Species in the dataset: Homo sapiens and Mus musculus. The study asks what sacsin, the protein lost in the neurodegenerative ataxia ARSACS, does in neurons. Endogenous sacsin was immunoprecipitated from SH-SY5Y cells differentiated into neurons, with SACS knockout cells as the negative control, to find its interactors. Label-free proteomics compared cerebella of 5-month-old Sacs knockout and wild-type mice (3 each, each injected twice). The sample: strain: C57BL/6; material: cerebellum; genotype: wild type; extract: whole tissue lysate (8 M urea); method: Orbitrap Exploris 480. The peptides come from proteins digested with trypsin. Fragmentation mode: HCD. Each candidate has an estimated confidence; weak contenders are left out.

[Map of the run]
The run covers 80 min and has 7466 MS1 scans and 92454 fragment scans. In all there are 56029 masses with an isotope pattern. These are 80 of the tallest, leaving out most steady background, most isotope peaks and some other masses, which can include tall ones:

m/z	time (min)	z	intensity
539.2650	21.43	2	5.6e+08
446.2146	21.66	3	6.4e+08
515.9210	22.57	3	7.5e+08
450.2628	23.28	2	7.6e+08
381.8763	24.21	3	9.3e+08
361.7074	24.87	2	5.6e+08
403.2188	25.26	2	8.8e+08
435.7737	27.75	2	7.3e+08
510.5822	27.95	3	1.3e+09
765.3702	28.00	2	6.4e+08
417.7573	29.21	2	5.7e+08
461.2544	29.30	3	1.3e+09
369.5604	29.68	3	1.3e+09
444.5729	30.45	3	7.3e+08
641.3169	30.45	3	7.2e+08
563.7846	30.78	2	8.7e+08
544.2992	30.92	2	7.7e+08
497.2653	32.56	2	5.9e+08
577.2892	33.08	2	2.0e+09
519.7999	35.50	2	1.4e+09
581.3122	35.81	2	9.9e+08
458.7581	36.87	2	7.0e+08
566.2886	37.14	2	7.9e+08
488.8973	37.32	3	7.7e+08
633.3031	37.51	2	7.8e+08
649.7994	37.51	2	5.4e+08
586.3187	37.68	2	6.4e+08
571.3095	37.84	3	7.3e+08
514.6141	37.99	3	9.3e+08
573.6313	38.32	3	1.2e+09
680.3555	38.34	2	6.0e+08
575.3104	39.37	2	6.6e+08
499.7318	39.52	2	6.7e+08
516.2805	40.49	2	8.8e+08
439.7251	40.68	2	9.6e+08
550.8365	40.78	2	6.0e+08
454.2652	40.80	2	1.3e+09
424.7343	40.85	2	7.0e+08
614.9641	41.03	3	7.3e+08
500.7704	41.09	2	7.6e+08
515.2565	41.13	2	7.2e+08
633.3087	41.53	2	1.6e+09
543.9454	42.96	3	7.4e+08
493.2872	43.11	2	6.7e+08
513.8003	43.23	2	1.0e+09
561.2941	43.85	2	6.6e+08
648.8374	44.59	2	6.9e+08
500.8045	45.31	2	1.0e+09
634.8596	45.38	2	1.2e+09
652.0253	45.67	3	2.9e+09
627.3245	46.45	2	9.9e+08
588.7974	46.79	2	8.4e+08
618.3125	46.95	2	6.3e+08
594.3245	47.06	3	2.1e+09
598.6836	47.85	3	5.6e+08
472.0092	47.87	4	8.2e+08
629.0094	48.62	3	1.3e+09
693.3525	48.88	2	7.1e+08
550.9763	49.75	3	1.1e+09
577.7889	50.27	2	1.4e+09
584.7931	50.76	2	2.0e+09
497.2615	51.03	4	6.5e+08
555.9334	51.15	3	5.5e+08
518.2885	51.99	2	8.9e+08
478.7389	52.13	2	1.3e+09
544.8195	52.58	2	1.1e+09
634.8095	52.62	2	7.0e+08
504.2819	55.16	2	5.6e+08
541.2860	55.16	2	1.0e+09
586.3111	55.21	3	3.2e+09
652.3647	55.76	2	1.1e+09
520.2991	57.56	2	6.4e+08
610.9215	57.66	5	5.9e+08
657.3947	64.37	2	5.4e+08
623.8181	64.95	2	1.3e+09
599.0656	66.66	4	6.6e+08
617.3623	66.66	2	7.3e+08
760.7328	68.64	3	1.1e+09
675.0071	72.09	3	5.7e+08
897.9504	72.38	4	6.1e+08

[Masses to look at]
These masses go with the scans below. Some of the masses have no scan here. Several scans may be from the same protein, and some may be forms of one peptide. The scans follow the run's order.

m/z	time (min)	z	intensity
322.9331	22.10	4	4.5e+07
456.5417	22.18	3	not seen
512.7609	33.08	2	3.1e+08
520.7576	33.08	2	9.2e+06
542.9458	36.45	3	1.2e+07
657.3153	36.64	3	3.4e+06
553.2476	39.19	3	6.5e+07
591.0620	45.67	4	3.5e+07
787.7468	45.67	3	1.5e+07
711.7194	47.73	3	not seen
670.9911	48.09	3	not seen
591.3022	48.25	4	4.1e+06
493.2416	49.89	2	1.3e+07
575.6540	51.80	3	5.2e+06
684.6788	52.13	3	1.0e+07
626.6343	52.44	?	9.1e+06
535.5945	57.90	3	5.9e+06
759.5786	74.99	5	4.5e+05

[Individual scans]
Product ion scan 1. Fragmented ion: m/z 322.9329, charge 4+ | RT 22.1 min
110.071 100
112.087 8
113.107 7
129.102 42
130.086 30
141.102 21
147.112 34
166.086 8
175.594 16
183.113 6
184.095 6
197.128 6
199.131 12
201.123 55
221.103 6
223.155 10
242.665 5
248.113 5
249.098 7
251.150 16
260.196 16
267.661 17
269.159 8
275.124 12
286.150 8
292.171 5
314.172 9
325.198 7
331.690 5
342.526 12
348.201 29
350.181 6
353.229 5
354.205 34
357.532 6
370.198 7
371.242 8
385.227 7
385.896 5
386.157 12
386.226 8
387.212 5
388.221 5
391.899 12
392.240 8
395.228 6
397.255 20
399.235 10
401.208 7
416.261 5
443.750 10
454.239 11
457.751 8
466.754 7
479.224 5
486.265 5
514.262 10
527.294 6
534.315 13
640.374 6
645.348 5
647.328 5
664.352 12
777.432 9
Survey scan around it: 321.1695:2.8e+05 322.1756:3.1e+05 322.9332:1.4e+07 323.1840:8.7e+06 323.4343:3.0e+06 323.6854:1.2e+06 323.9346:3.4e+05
Assigned peaks:
mz,ion
147.112,y1
260.196,y2
397.255,y3
199.131,y3²⁺
534.315,y4
267.661,y4²⁺
331.690,y5²⁺
354.205,y8³⁺
391.899,y9³⁺
514.262,b4
129.102,y1-H2O
130.086,y1-NH3
645.348,y5-NH3
443.750,y7-H2O²⁺
201.123,a2
486.265,a4
223.155,internal-HL-CO
251.150,internal-HL
275.124,internal-HH
286.150,internal-RE
399.235,internal-LRE
527.294,internal-REIQ
110.071,Imm-H
112.087,Imm-R-NH3
Best candidate: DLREIQHHLK (0.99)

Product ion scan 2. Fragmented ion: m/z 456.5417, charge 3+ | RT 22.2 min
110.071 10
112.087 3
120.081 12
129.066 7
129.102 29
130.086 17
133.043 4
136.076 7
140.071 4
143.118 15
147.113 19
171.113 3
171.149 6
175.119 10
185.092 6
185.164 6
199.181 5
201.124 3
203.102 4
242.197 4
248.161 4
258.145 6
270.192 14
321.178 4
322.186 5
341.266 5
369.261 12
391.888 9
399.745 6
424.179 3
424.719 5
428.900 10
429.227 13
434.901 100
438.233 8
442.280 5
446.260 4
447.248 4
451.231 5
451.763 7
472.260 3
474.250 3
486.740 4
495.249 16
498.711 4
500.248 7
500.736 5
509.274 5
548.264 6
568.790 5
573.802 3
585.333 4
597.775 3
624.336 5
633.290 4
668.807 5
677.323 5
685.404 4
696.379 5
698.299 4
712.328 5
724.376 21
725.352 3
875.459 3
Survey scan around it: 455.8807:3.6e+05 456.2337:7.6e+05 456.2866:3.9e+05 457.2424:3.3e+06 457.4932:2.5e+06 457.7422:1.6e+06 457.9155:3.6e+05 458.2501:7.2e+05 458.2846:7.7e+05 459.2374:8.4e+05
Assigned peaks:
mz,ion
147.113,y1
248.161,y2
446.260,y4
424.719,y7²⁺
474.250,y8²⁺
129.102,y1-H2O
130.086,y1-NH3
112.087,Imm-R-NH3
133.043,Imm-C(cam)
Best candidate: EC(+57.02)MVMRDPTTK (0.90)

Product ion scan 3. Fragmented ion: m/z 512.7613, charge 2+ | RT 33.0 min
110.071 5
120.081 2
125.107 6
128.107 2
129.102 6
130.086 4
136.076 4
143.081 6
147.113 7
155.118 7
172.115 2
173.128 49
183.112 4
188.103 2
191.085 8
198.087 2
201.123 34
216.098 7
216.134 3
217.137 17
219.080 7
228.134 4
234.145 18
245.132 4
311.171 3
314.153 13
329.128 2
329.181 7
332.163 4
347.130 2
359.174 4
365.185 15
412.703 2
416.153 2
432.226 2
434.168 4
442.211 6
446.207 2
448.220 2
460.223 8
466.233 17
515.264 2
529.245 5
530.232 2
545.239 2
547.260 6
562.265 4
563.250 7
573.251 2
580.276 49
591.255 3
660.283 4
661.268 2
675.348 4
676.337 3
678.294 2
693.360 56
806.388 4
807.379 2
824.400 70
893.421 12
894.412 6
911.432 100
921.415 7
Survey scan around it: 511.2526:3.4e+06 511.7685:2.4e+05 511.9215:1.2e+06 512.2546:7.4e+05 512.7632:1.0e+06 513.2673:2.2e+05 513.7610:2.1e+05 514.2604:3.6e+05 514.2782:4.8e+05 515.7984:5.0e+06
Assigned peaks:
mz,ion
147.113,y1
234.145,y2
365.185,y3
466.233,y4
580.276,y5
693.360,y6
824.400,y7
412.703,y7²⁺
911.432,y8
201.123,b2
332.163,b3
129.102,y1-H2O
130.086,y1-NH3
216.134,y2-H2O
448.220,y4-H2O
562.265,y5-H2O
563.250,y5-NH3
675.348,y6-H2O
676.337,y6-NH3
806.388,y7-H2O
807.379,y7-NH3
893.421,y8-H2O
894.412,y8-NH3
183.112,b2-H2O
314.153,b3-H2O
173.128,a2
188.103,internal-NT-CO
191.085,internal-SM-CO
198.087,internal-NT-H2O
216.098,internal-NT
217.137,internal-MI-CO
219.080,internal-SM
228.134,internal-IN
245.132,internal-MI
311.171,internal-INT-H2O
329.181,internal-INT
359.174,internal-MIN
434.168,internal-NTMS
446.207,internal-SMIN
460.223,internal-MINT
Best candidate: LSMINTMSK (0.99)

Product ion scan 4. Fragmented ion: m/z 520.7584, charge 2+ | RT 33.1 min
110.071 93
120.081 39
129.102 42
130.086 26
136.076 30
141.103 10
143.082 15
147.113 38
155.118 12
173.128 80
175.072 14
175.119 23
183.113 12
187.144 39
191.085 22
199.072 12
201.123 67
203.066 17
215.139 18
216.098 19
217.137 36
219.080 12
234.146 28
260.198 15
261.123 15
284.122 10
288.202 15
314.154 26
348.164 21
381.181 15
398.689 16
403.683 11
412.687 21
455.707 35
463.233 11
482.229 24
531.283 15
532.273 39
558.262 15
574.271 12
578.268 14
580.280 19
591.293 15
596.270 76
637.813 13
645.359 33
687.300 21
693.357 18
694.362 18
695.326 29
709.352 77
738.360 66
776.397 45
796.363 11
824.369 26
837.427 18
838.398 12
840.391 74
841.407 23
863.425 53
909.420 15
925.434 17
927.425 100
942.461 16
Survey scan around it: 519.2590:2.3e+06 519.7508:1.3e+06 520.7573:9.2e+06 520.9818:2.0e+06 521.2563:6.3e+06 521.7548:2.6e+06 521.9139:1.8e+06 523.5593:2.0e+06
Compared with scan 3, the neutral mass is about 15.99 Da heavier. The peaks in common include that scan's b2, y1 and y2. Moved by the same mass: that scan's y3 to 381.181, y4 to 482.229, y5 to 596.270, y6 to 709.352, y7 to 840.391.
Assigned peaks:
mz,ion
147.113,y1
234.146,y2
381.181,y3
482.229,y4
596.270,y5
709.352,y6
840.391,y7
927.425,y8
201.123,b2
129.102,y1-H2O
130.086,y1-NH3
532.273,y5-CH4SO
578.268,y5-H2O
645.359,y6-CH4SO
776.397,y7-CH4SO
863.425,y8-CH4SO
909.420,y8-H2O
455.707,y8-NH3²⁺
183.113,b2-H2O
314.154,b3-H2O
173.128,a2
Best candidate: LSMINTM(+15.99)SK (0.99)

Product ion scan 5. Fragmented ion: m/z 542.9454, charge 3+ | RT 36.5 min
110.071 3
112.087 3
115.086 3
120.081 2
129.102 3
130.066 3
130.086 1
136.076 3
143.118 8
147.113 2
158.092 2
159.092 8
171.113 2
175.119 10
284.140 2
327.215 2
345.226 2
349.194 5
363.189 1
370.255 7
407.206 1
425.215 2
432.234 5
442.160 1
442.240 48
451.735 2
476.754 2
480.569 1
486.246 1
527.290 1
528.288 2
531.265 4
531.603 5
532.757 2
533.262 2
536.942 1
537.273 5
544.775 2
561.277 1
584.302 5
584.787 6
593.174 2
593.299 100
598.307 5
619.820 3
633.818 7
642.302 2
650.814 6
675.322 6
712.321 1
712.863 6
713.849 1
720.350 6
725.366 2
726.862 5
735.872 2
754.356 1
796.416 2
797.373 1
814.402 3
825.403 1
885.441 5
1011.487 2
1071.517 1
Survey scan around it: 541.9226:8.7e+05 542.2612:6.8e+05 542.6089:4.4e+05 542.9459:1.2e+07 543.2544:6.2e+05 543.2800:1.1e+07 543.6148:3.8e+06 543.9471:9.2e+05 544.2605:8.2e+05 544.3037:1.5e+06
Assigned peaks:
mz,ion
175.119,y1
432.234,y3
561.277,y4
675.322,y5
451.735,y7²⁺
544.775,y8²⁺
593.299,y9²⁺
650.814,y10²⁺
486.246,y11³⁺
171.113,b2
327.215,b3
442.240,b4
725.366,b6
363.189,b6²⁺
796.416,b7
476.754,b8²⁺
598.307,b10²⁺
633.818,b11²⁺
726.862,b12²⁺
158.092,y1-NH3
814.402,y6-NH3
407.206,y6-H2O²⁺
885.441,y7-NH3
1071.517,y8-NH3
584.302,y9-H2O²⁺
584.787,y9-NH3²⁺
642.302,y10-NH3²⁺
720.350,y11-NH3²⁺
425.215,b4-NH3
143.118,a2
536.942,prec-H2O³⁺
537.273,prec-NH3³⁺
284.140,internal-PW
112.087,Imm-R-NH3
159.092,Imm-W
Best candidate: GLRDPWARNEAWR (0.99)

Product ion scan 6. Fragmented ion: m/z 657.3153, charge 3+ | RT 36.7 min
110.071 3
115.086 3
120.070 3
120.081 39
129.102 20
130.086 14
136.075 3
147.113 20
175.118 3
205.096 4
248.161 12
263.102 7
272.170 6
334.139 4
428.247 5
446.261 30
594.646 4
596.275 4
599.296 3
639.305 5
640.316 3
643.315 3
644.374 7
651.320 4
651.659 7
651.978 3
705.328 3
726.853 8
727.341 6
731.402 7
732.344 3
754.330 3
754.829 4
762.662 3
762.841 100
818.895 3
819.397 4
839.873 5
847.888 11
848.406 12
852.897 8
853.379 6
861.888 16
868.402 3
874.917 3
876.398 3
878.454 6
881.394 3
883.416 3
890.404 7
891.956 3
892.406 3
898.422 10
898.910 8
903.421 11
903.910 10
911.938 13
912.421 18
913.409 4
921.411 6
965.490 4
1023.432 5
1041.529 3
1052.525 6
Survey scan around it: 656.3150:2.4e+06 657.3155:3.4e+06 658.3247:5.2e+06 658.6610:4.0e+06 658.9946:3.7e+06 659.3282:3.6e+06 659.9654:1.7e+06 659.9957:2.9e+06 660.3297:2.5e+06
Against scan 2, the neutral mass is about 602.32 Da heavier. The peaks in common include scan 2's y1, y2 and y4.
Assigned peaks:
mz,ion
147.113,y1
248.161,y2
446.261,y4
818.895,y13²⁺
883.416,y14²⁺
911.938,y15²⁺
205.096,b2
334.139,b3
892.406,b7
1023.432,b8
705.328,b11²⁺
762.841,b12²⁺
861.888,b14²⁺
912.421,b15²⁺
129.102,y1-H2O
130.086,y1-NH3
428.247,y4-H2O
874.917,y14-NH3²⁺
754.330,b12-NH3²⁺
852.897,b14-H2O²⁺
853.379,b14-NH3²⁺
903.421,b15-H2O²⁺
903.910,b15-NH3²⁺
651.320,prec-H2O³⁺
120.081,Imm-F
651.659,prec-H2O³⁺ isotope
754.829,b12-NH3²⁺ isotope
819.397,y13²⁺ isotope
Best candidate: FGEIREC(+57.02)MVMRDPTTK (0.99)

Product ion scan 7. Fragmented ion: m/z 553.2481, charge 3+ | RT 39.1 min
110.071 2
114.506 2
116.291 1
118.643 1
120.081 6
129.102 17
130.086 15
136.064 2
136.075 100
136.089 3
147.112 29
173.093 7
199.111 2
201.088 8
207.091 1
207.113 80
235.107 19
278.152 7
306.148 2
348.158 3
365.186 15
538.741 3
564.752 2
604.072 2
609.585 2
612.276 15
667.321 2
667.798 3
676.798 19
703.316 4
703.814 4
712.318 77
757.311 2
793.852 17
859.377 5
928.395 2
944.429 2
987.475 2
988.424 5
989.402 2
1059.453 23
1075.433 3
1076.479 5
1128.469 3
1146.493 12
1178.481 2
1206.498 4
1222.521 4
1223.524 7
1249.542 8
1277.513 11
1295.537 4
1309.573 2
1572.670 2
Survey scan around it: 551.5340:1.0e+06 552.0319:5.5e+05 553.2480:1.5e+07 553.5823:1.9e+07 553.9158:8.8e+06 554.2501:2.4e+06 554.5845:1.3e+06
Assigned peaks:
mz,ion
147.112,y1
278.152,y2
365.186,y3
757.311,y6
1076.479,y8
538.741,y8²⁺
612.276,y9²⁺
676.798,y10²⁺
712.318,y11²⁺
793.852,y12²⁺
235.107,b2
306.148,b3
129.102,y1-H2O
130.086,y1-NH3
348.158,y3-NH3
1059.453,y8-NH3
667.798,y10-H2O²⁺
703.316,y11-H2O²⁺
703.814,y11-NH3²⁺
207.113,a2
173.093,internal-AE-CO
201.088,internal-AE
120.081,Imm-F
136.075,Imm-Y
Best candidate: AYAEFYRNYDSMK (0.99)

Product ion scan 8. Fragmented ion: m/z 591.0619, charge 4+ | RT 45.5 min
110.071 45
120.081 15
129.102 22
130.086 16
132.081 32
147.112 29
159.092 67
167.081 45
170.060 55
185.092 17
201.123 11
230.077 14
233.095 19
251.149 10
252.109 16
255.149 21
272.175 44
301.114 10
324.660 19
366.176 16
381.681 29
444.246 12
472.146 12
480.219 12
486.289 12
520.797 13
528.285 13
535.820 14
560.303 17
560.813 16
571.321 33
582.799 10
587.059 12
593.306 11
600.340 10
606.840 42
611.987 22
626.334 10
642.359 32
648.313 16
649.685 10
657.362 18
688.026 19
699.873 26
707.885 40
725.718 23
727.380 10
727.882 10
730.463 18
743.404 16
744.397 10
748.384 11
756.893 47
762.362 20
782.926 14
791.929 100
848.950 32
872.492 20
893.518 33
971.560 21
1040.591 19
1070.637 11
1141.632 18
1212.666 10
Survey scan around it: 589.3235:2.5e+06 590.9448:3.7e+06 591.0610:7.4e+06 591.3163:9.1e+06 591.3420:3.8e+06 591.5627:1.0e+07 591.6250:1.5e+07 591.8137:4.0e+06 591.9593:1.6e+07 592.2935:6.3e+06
Assigned peaks:
mz,ion
147.112,y1
560.303,y5
872.492,y8
971.560,y9
486.289,y9²⁺
1070.637,y10
535.820,y10²⁺
600.340,y11²⁺
657.362,y12²⁺
707.885,y13²⁺
743.404,y14²⁺
791.929,y15²⁺
848.950,y16²⁺
611.987,y17³⁺
649.685,y18³⁺
688.026,y19³⁺
725.718,y20³⁺
528.285,b4
129.102,y1-H2O
130.086,y1-NH3
782.926,y15-H2O²⁺
762.362,b6-NH3
381.681,b6-NH3²⁺
272.175,a2
251.149,internal-IH
252.109,internal-HN
366.176,internal-DIH
480.219,internal-DIHN
110.071,Imm-H
159.092,Imm-W
Best candidate: WIDIHNPATNEVVGRVPQSTK (0.99)
Looks chimeric with: EMNDAATFYTNRVLK [z=3] - y7 893.518, y8 1040.591, y9 1141.632, y10 1212.666

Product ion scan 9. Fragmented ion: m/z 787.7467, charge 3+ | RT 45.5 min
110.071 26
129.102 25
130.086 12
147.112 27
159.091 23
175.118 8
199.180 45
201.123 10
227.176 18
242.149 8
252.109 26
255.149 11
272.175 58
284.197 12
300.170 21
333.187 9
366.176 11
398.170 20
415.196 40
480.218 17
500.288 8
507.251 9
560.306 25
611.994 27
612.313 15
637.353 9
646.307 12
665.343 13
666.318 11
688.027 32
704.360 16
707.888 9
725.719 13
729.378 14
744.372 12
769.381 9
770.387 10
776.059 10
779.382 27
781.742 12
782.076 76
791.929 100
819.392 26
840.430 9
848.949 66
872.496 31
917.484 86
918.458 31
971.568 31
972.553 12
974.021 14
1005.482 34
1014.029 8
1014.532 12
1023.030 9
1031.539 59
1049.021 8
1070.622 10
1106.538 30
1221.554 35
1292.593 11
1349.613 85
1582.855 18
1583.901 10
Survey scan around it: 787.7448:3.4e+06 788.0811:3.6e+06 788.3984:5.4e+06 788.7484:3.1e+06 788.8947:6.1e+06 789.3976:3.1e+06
The same neutral mass as scan 8, at another charge and at about the same time. The peaks in common include scan 8's y8, y9, y10, y13²⁺, y15²⁺, y16²⁺, y19³⁺ and y20³⁺.
Assigned peaks:
mz,ion
147.112,y1
560.306,y5
872.496,y8
971.568,y9
1070.622,y10
707.888,y13²⁺
1582.855,y15
791.929,y15²⁺
848.949,y16²⁺
917.484,y17²⁺
974.021,y18²⁺
1031.539,y19²⁺
688.027,y19³⁺
725.719,y20³⁺
300.170,b2
415.196,b3
665.343,b5
779.382,b6
646.307,b11²⁺
1014.029,b18²⁺
129.102,y1-H2O
130.086,y1-NH3
840.430,y16-NH3²⁺
1023.030,y19-NH3²⁺
1049.021,b19-NH3²⁺
272.175,a2
781.742,prec-H2O³⁺
782.076,prec-NH3³⁺
252.109,internal-HN
366.176,internal-DIH
480.218,internal-DIHN
110.071,Imm-H
159.091,Imm-W
1014.532,b18²⁺ isotope
Best candidate: WIDIHNPATNEVVGRVPQSTK (0.99)
Looks chimeric with: ILGADTSVDLEETGR [z=2] - y1 175.118, b2 227.176, b3 284.197, y3 333.187, y6 704.360, y8 918.458, y9 1005.482, y10 1106.538, y11 1221.554, y12 1292.593, y13 1349.613

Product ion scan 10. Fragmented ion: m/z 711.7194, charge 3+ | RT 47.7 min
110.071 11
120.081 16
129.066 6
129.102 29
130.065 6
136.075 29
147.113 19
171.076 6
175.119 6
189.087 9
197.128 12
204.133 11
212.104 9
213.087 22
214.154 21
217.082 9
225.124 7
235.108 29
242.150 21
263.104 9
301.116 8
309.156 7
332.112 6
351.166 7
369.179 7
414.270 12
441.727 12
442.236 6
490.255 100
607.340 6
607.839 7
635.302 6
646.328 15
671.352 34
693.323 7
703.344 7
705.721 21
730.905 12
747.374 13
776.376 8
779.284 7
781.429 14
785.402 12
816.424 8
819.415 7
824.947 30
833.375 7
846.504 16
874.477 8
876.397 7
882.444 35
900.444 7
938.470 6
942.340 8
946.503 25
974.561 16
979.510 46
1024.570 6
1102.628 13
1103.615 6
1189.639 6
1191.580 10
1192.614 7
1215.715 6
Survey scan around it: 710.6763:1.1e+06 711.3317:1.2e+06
Assigned peaks:
mz,ion
147.113,y1
846.504,y7
974.561,y8
1102.628,y9
1215.715,y10
730.905,y13²⁺
781.429,y14²⁺
824.947,y15²⁺
874.477,y16²⁺
946.503,y18²⁺
242.150,b2
129.102,y1-H2O
816.424,y15-NH3²⁺
225.124,b2-NH3
369.179,b4-NH3
900.444,b10-H2O
214.154,a2
705.721,prec-H2O³⁺
Best candidate: QLGSVSTGSTLQQSLELTRK (0.99)

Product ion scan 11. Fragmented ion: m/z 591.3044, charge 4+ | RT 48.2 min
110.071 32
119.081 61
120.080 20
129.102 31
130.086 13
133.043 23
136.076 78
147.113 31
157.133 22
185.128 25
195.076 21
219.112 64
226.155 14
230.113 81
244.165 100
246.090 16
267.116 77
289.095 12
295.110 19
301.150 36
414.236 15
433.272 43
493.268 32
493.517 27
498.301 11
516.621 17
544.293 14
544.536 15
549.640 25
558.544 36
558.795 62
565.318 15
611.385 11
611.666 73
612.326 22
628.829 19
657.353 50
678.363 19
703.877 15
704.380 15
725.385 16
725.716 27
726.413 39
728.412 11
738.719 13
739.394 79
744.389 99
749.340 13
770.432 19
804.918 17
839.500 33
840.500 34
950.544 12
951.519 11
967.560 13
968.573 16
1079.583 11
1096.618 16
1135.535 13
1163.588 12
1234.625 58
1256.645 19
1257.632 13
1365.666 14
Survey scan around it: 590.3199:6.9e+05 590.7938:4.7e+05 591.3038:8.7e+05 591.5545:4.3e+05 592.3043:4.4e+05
Assigned peaks:
mz,ion
433.272,y8²⁺
516.621,y14³⁺
549.640,y15³⁺
611.666,y16³⁺
657.353,y17³⁺
725.385,y19³⁺
544.293,y19⁴⁺
744.389,y20³⁺
558.544,y20⁴⁺
246.090,b3
749.340,b13²⁺
565.318,y5-NH3
110.071,Imm-H
120.080,Imm-F
558.795,y20⁴⁺ isotope
725.716,y19³⁺ isotope
Best candidate: MGGFHWVPRDAQDALVPRGPR (0.90)
Looks chimeric with: TQAIVC(+57.02)QQLDLTHLK [z=3] - y1 147.113, b2 230.113, b3 301.150, b4 414.236, y4 498.301, y5 611.385, y6 726.413, y7 839.500, y8 967.560

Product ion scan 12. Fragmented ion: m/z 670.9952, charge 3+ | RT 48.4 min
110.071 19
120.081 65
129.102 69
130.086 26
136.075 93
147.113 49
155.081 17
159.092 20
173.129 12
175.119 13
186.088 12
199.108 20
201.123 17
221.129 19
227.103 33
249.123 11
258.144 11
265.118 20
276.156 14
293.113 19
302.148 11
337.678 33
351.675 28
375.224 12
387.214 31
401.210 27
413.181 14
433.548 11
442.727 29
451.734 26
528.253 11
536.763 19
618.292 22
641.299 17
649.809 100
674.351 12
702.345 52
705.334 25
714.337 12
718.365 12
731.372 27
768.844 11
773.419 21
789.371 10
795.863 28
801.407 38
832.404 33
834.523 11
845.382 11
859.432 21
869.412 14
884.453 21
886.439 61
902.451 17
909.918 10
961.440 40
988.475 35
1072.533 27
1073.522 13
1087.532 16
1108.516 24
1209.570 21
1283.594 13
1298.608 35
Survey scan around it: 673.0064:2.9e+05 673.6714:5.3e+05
Assigned peaks:
mz,ion
147.113,y1
276.156,y2
375.224,y3
718.365,y6
832.404,y7
961.440,y8
1108.516,y9
1209.570,y10
702.345,b6
351.675,b6²⁺
801.407,b7
401.210,b7²⁺
902.451,b8
451.734,b8²⁺
768.844,b13²⁺
129.102,y1-H2O
130.086,y1-NH3
258.144,y2-H2O
884.453,b8-H2O
442.727,b8-H2O²⁺
674.351,a6
773.419,a7
110.071,Imm-H
120.081,Imm-F
Best candidate: HRGFGFVTFENEDVVEK selected as M+1 (0.99)

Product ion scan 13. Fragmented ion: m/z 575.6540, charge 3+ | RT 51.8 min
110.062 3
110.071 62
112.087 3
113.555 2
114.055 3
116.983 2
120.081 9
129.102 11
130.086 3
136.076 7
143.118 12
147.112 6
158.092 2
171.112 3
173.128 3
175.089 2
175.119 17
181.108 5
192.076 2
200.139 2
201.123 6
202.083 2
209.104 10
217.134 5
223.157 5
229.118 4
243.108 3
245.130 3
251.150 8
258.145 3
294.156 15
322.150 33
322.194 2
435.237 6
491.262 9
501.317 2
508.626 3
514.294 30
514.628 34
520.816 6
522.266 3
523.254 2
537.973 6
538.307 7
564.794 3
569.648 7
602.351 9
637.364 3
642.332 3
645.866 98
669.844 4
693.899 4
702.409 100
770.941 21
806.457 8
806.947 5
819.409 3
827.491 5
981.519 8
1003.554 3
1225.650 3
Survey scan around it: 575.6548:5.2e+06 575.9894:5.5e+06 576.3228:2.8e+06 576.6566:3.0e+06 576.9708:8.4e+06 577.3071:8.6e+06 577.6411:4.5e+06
Assigned peaks:
mz,ion
175.119,y1
501.317,y4
520.816,y9²⁺
602.351,y10²⁺
645.866,y11²⁺
702.409,y12²⁺
770.941,y13²⁺
514.294,y13³⁺
806.457,y14²⁺
537.973,y14³⁺
114.055,b1
322.150,b3
435.237,b4
522.266,b5
669.844,b12²⁺
158.092,y1-NH3
693.899,y12-NH3²⁺
294.156,a3
569.648,prec-H2O³⁺
173.128,internal-LS-CO
181.108,internal-AH-CO
201.123,internal-LS
209.104,internal-AH
223.157,internal-HL-CO
251.150,internal-HL
110.071,Imm-H
112.087,Imm-R-NH3
136.076,Imm-Y
514.628,y13³⁺ isotope
538.307,y14³⁺ isotope
Best candidate: (+42.01)-AAHLSYGRVNLNVLR (0.99)

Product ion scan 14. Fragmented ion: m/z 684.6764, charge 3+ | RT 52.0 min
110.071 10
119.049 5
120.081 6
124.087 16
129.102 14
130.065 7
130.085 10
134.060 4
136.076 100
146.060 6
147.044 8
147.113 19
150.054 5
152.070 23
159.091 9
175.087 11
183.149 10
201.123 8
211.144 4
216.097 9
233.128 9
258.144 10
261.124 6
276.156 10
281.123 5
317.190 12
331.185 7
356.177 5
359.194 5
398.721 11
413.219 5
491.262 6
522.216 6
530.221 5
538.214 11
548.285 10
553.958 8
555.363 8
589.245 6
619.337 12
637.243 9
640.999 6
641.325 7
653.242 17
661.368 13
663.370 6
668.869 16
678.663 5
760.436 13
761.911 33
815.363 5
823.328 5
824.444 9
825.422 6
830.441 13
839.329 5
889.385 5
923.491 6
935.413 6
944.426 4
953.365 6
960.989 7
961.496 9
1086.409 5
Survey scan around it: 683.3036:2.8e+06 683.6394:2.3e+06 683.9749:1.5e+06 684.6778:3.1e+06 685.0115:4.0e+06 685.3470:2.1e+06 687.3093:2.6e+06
Assigned peaks:
mz,ion
555.363,y5
619.337,y11²⁺
668.869,y12²⁺
761.911,y13²⁺
830.441,y14²⁺
960.989,y17²⁺
640.999,y17³⁺
530.221,b5
815.363,b7
923.491,y16-H2O²⁺
110.071,Imm-H
120.081,Imm-F
159.091,Imm-W
961.496,y17²⁺ isotope
Best candidate: MGGFHWVPRDAQDALVPR (0.90)

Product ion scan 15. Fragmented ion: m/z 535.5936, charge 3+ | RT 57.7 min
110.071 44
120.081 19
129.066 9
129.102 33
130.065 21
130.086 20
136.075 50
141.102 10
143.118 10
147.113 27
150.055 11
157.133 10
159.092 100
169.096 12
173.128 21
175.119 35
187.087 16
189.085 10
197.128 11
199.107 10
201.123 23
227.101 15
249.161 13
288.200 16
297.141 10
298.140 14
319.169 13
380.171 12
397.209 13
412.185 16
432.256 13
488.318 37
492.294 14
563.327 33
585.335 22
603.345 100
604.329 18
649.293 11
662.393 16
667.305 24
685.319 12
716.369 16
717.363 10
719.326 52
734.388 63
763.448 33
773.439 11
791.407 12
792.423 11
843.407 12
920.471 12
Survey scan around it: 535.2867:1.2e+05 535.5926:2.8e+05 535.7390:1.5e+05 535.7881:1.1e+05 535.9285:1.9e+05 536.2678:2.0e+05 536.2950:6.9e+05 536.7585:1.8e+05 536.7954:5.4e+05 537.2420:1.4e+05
Assigned peaks:
mz,ion
175.119,y1
288.200,y2
488.318,y4
603.345,y5
734.388,y6
920.471,y7
197.128,b2
397.209,b4
685.319,b7
585.335,y5-H2O
716.369,y6-H2O
717.363,y6-NH3
667.305,b7-H2O
173.128,internal-TV-CO
199.107,internal-PE-CO
201.123,internal-TV
227.101,internal-PE
298.140,internal-PEA
412.185,internal-PEAN
159.092,Imm-W
Best candidate: VPEANSSWMDTVIR (0.99)

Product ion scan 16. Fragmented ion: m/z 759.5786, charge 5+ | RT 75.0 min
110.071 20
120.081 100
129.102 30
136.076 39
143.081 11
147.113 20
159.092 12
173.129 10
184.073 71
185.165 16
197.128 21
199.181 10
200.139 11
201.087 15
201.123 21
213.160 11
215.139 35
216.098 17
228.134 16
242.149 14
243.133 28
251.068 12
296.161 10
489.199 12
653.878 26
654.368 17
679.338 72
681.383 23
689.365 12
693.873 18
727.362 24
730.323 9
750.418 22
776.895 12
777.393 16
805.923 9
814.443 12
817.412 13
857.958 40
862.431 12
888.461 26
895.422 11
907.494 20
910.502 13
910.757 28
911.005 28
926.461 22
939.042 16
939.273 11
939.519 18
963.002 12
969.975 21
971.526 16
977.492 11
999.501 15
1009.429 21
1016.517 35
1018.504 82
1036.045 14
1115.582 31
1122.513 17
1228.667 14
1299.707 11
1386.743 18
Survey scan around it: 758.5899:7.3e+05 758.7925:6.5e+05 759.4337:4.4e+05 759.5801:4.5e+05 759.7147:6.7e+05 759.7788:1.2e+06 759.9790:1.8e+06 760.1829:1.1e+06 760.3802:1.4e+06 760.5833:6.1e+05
Assigned peaks:
mz,ion
147.113,y1
689.365,y5
817.412,y6
888.461,y7
1016.517,y8
1115.582,y9
1228.667,y10
1299.707,y11
1386.743,y12
693.873,y12²⁺
750.418,y13²⁺
814.443,y14²⁺
857.958,y15²⁺
907.494,y16²⁺
971.526,y17²⁺
1036.045,y18²⁺
243.133,b2
1009.429,b9
1122.513,b10
129.102,y1-H2O
805.923,y14-NH3²⁺
963.002,y17-NH3²⁺
296.161,b3-H2O
215.139,a2
173.129,internal-LS-CO
185.165,internal-LV-CO
200.139,internal-NL-CO
201.087,internal-AE
201.123,internal-LS
213.160,internal-LV
216.098,internal-SQ
228.134,internal-NL
242.149,internal-QL
489.199,internal-LEMD
110.071,Imm-H
120.081,Imm-F
136.076,Imm-Y
Best candidate: EIAESSMFNLLEMDIEQVSQLSALVQAQLEYHK (0.99)

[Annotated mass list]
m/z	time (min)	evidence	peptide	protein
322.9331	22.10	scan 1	DLREIQHHLK	Sh3gl2
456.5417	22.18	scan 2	EC(+57.02)MVMRDPTTK	Msi2
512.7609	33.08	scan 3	LSMINTMSK	Sh3gl2
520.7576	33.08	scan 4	LSMINTM(+15.99)SK	Sh3gl2
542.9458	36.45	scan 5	GLRDPWARNEAWR	Ndufb3
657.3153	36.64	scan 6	FGEIREC(+57.02)MVMRDPTTK	Msi2
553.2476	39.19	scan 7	AYAEFYRNYDSMK	Cox6c
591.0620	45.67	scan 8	WIDIHNPATNEVVGRVPQSTK	Aldh6a1
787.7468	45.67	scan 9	WIDIHNPATNEVVGRVPQSTK	Aldh6a1
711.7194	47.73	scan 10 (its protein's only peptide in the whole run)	QLGSVSTGSTLQQSLELTRK	Tubgcp2 (rests on one peptide)
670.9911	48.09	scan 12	HRGFGFVTFENEDVVEK selected as M+1	Msi2
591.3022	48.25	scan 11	MGGFHWVPRDAQDALVPRGPR	Tceal3
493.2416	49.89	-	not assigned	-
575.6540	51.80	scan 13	(+42.01)-AAHLSYGRVNLNVLR	Vps33a
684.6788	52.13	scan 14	MGGFHWVPRDAQDALVPR	Tceal3 (or a close relative)
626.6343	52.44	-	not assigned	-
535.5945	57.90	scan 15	VPEANSSWMDTVIR	Dlat
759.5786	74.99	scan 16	EIAESSMFNLLEMDIEQVSQLSALVQAQLEYHK	Sh3gl2

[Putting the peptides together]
- Scans 1, 3, 4 and 16: 3 peptides of Endophilin-A1 (Sh3gl2, Q62420). These scans cover residues 68-76, 150-159 and 195-227 of its 352 residues.
- Scans 2, 6 and 12: 3 peptides of RNA-binding protein Musashi homolog 2 (Msi2, Q920Q6). These scans cover residues 44-59 and 150-166 of its 346 residues.
- Scans 11 and 14: 2 peptides of Transcription elongation factor A protein-like 3 (Tceal3, Q8R0A5). These scans cover residues 158-178 of its 200 residues. 1 of the peptides could also come from a close relative.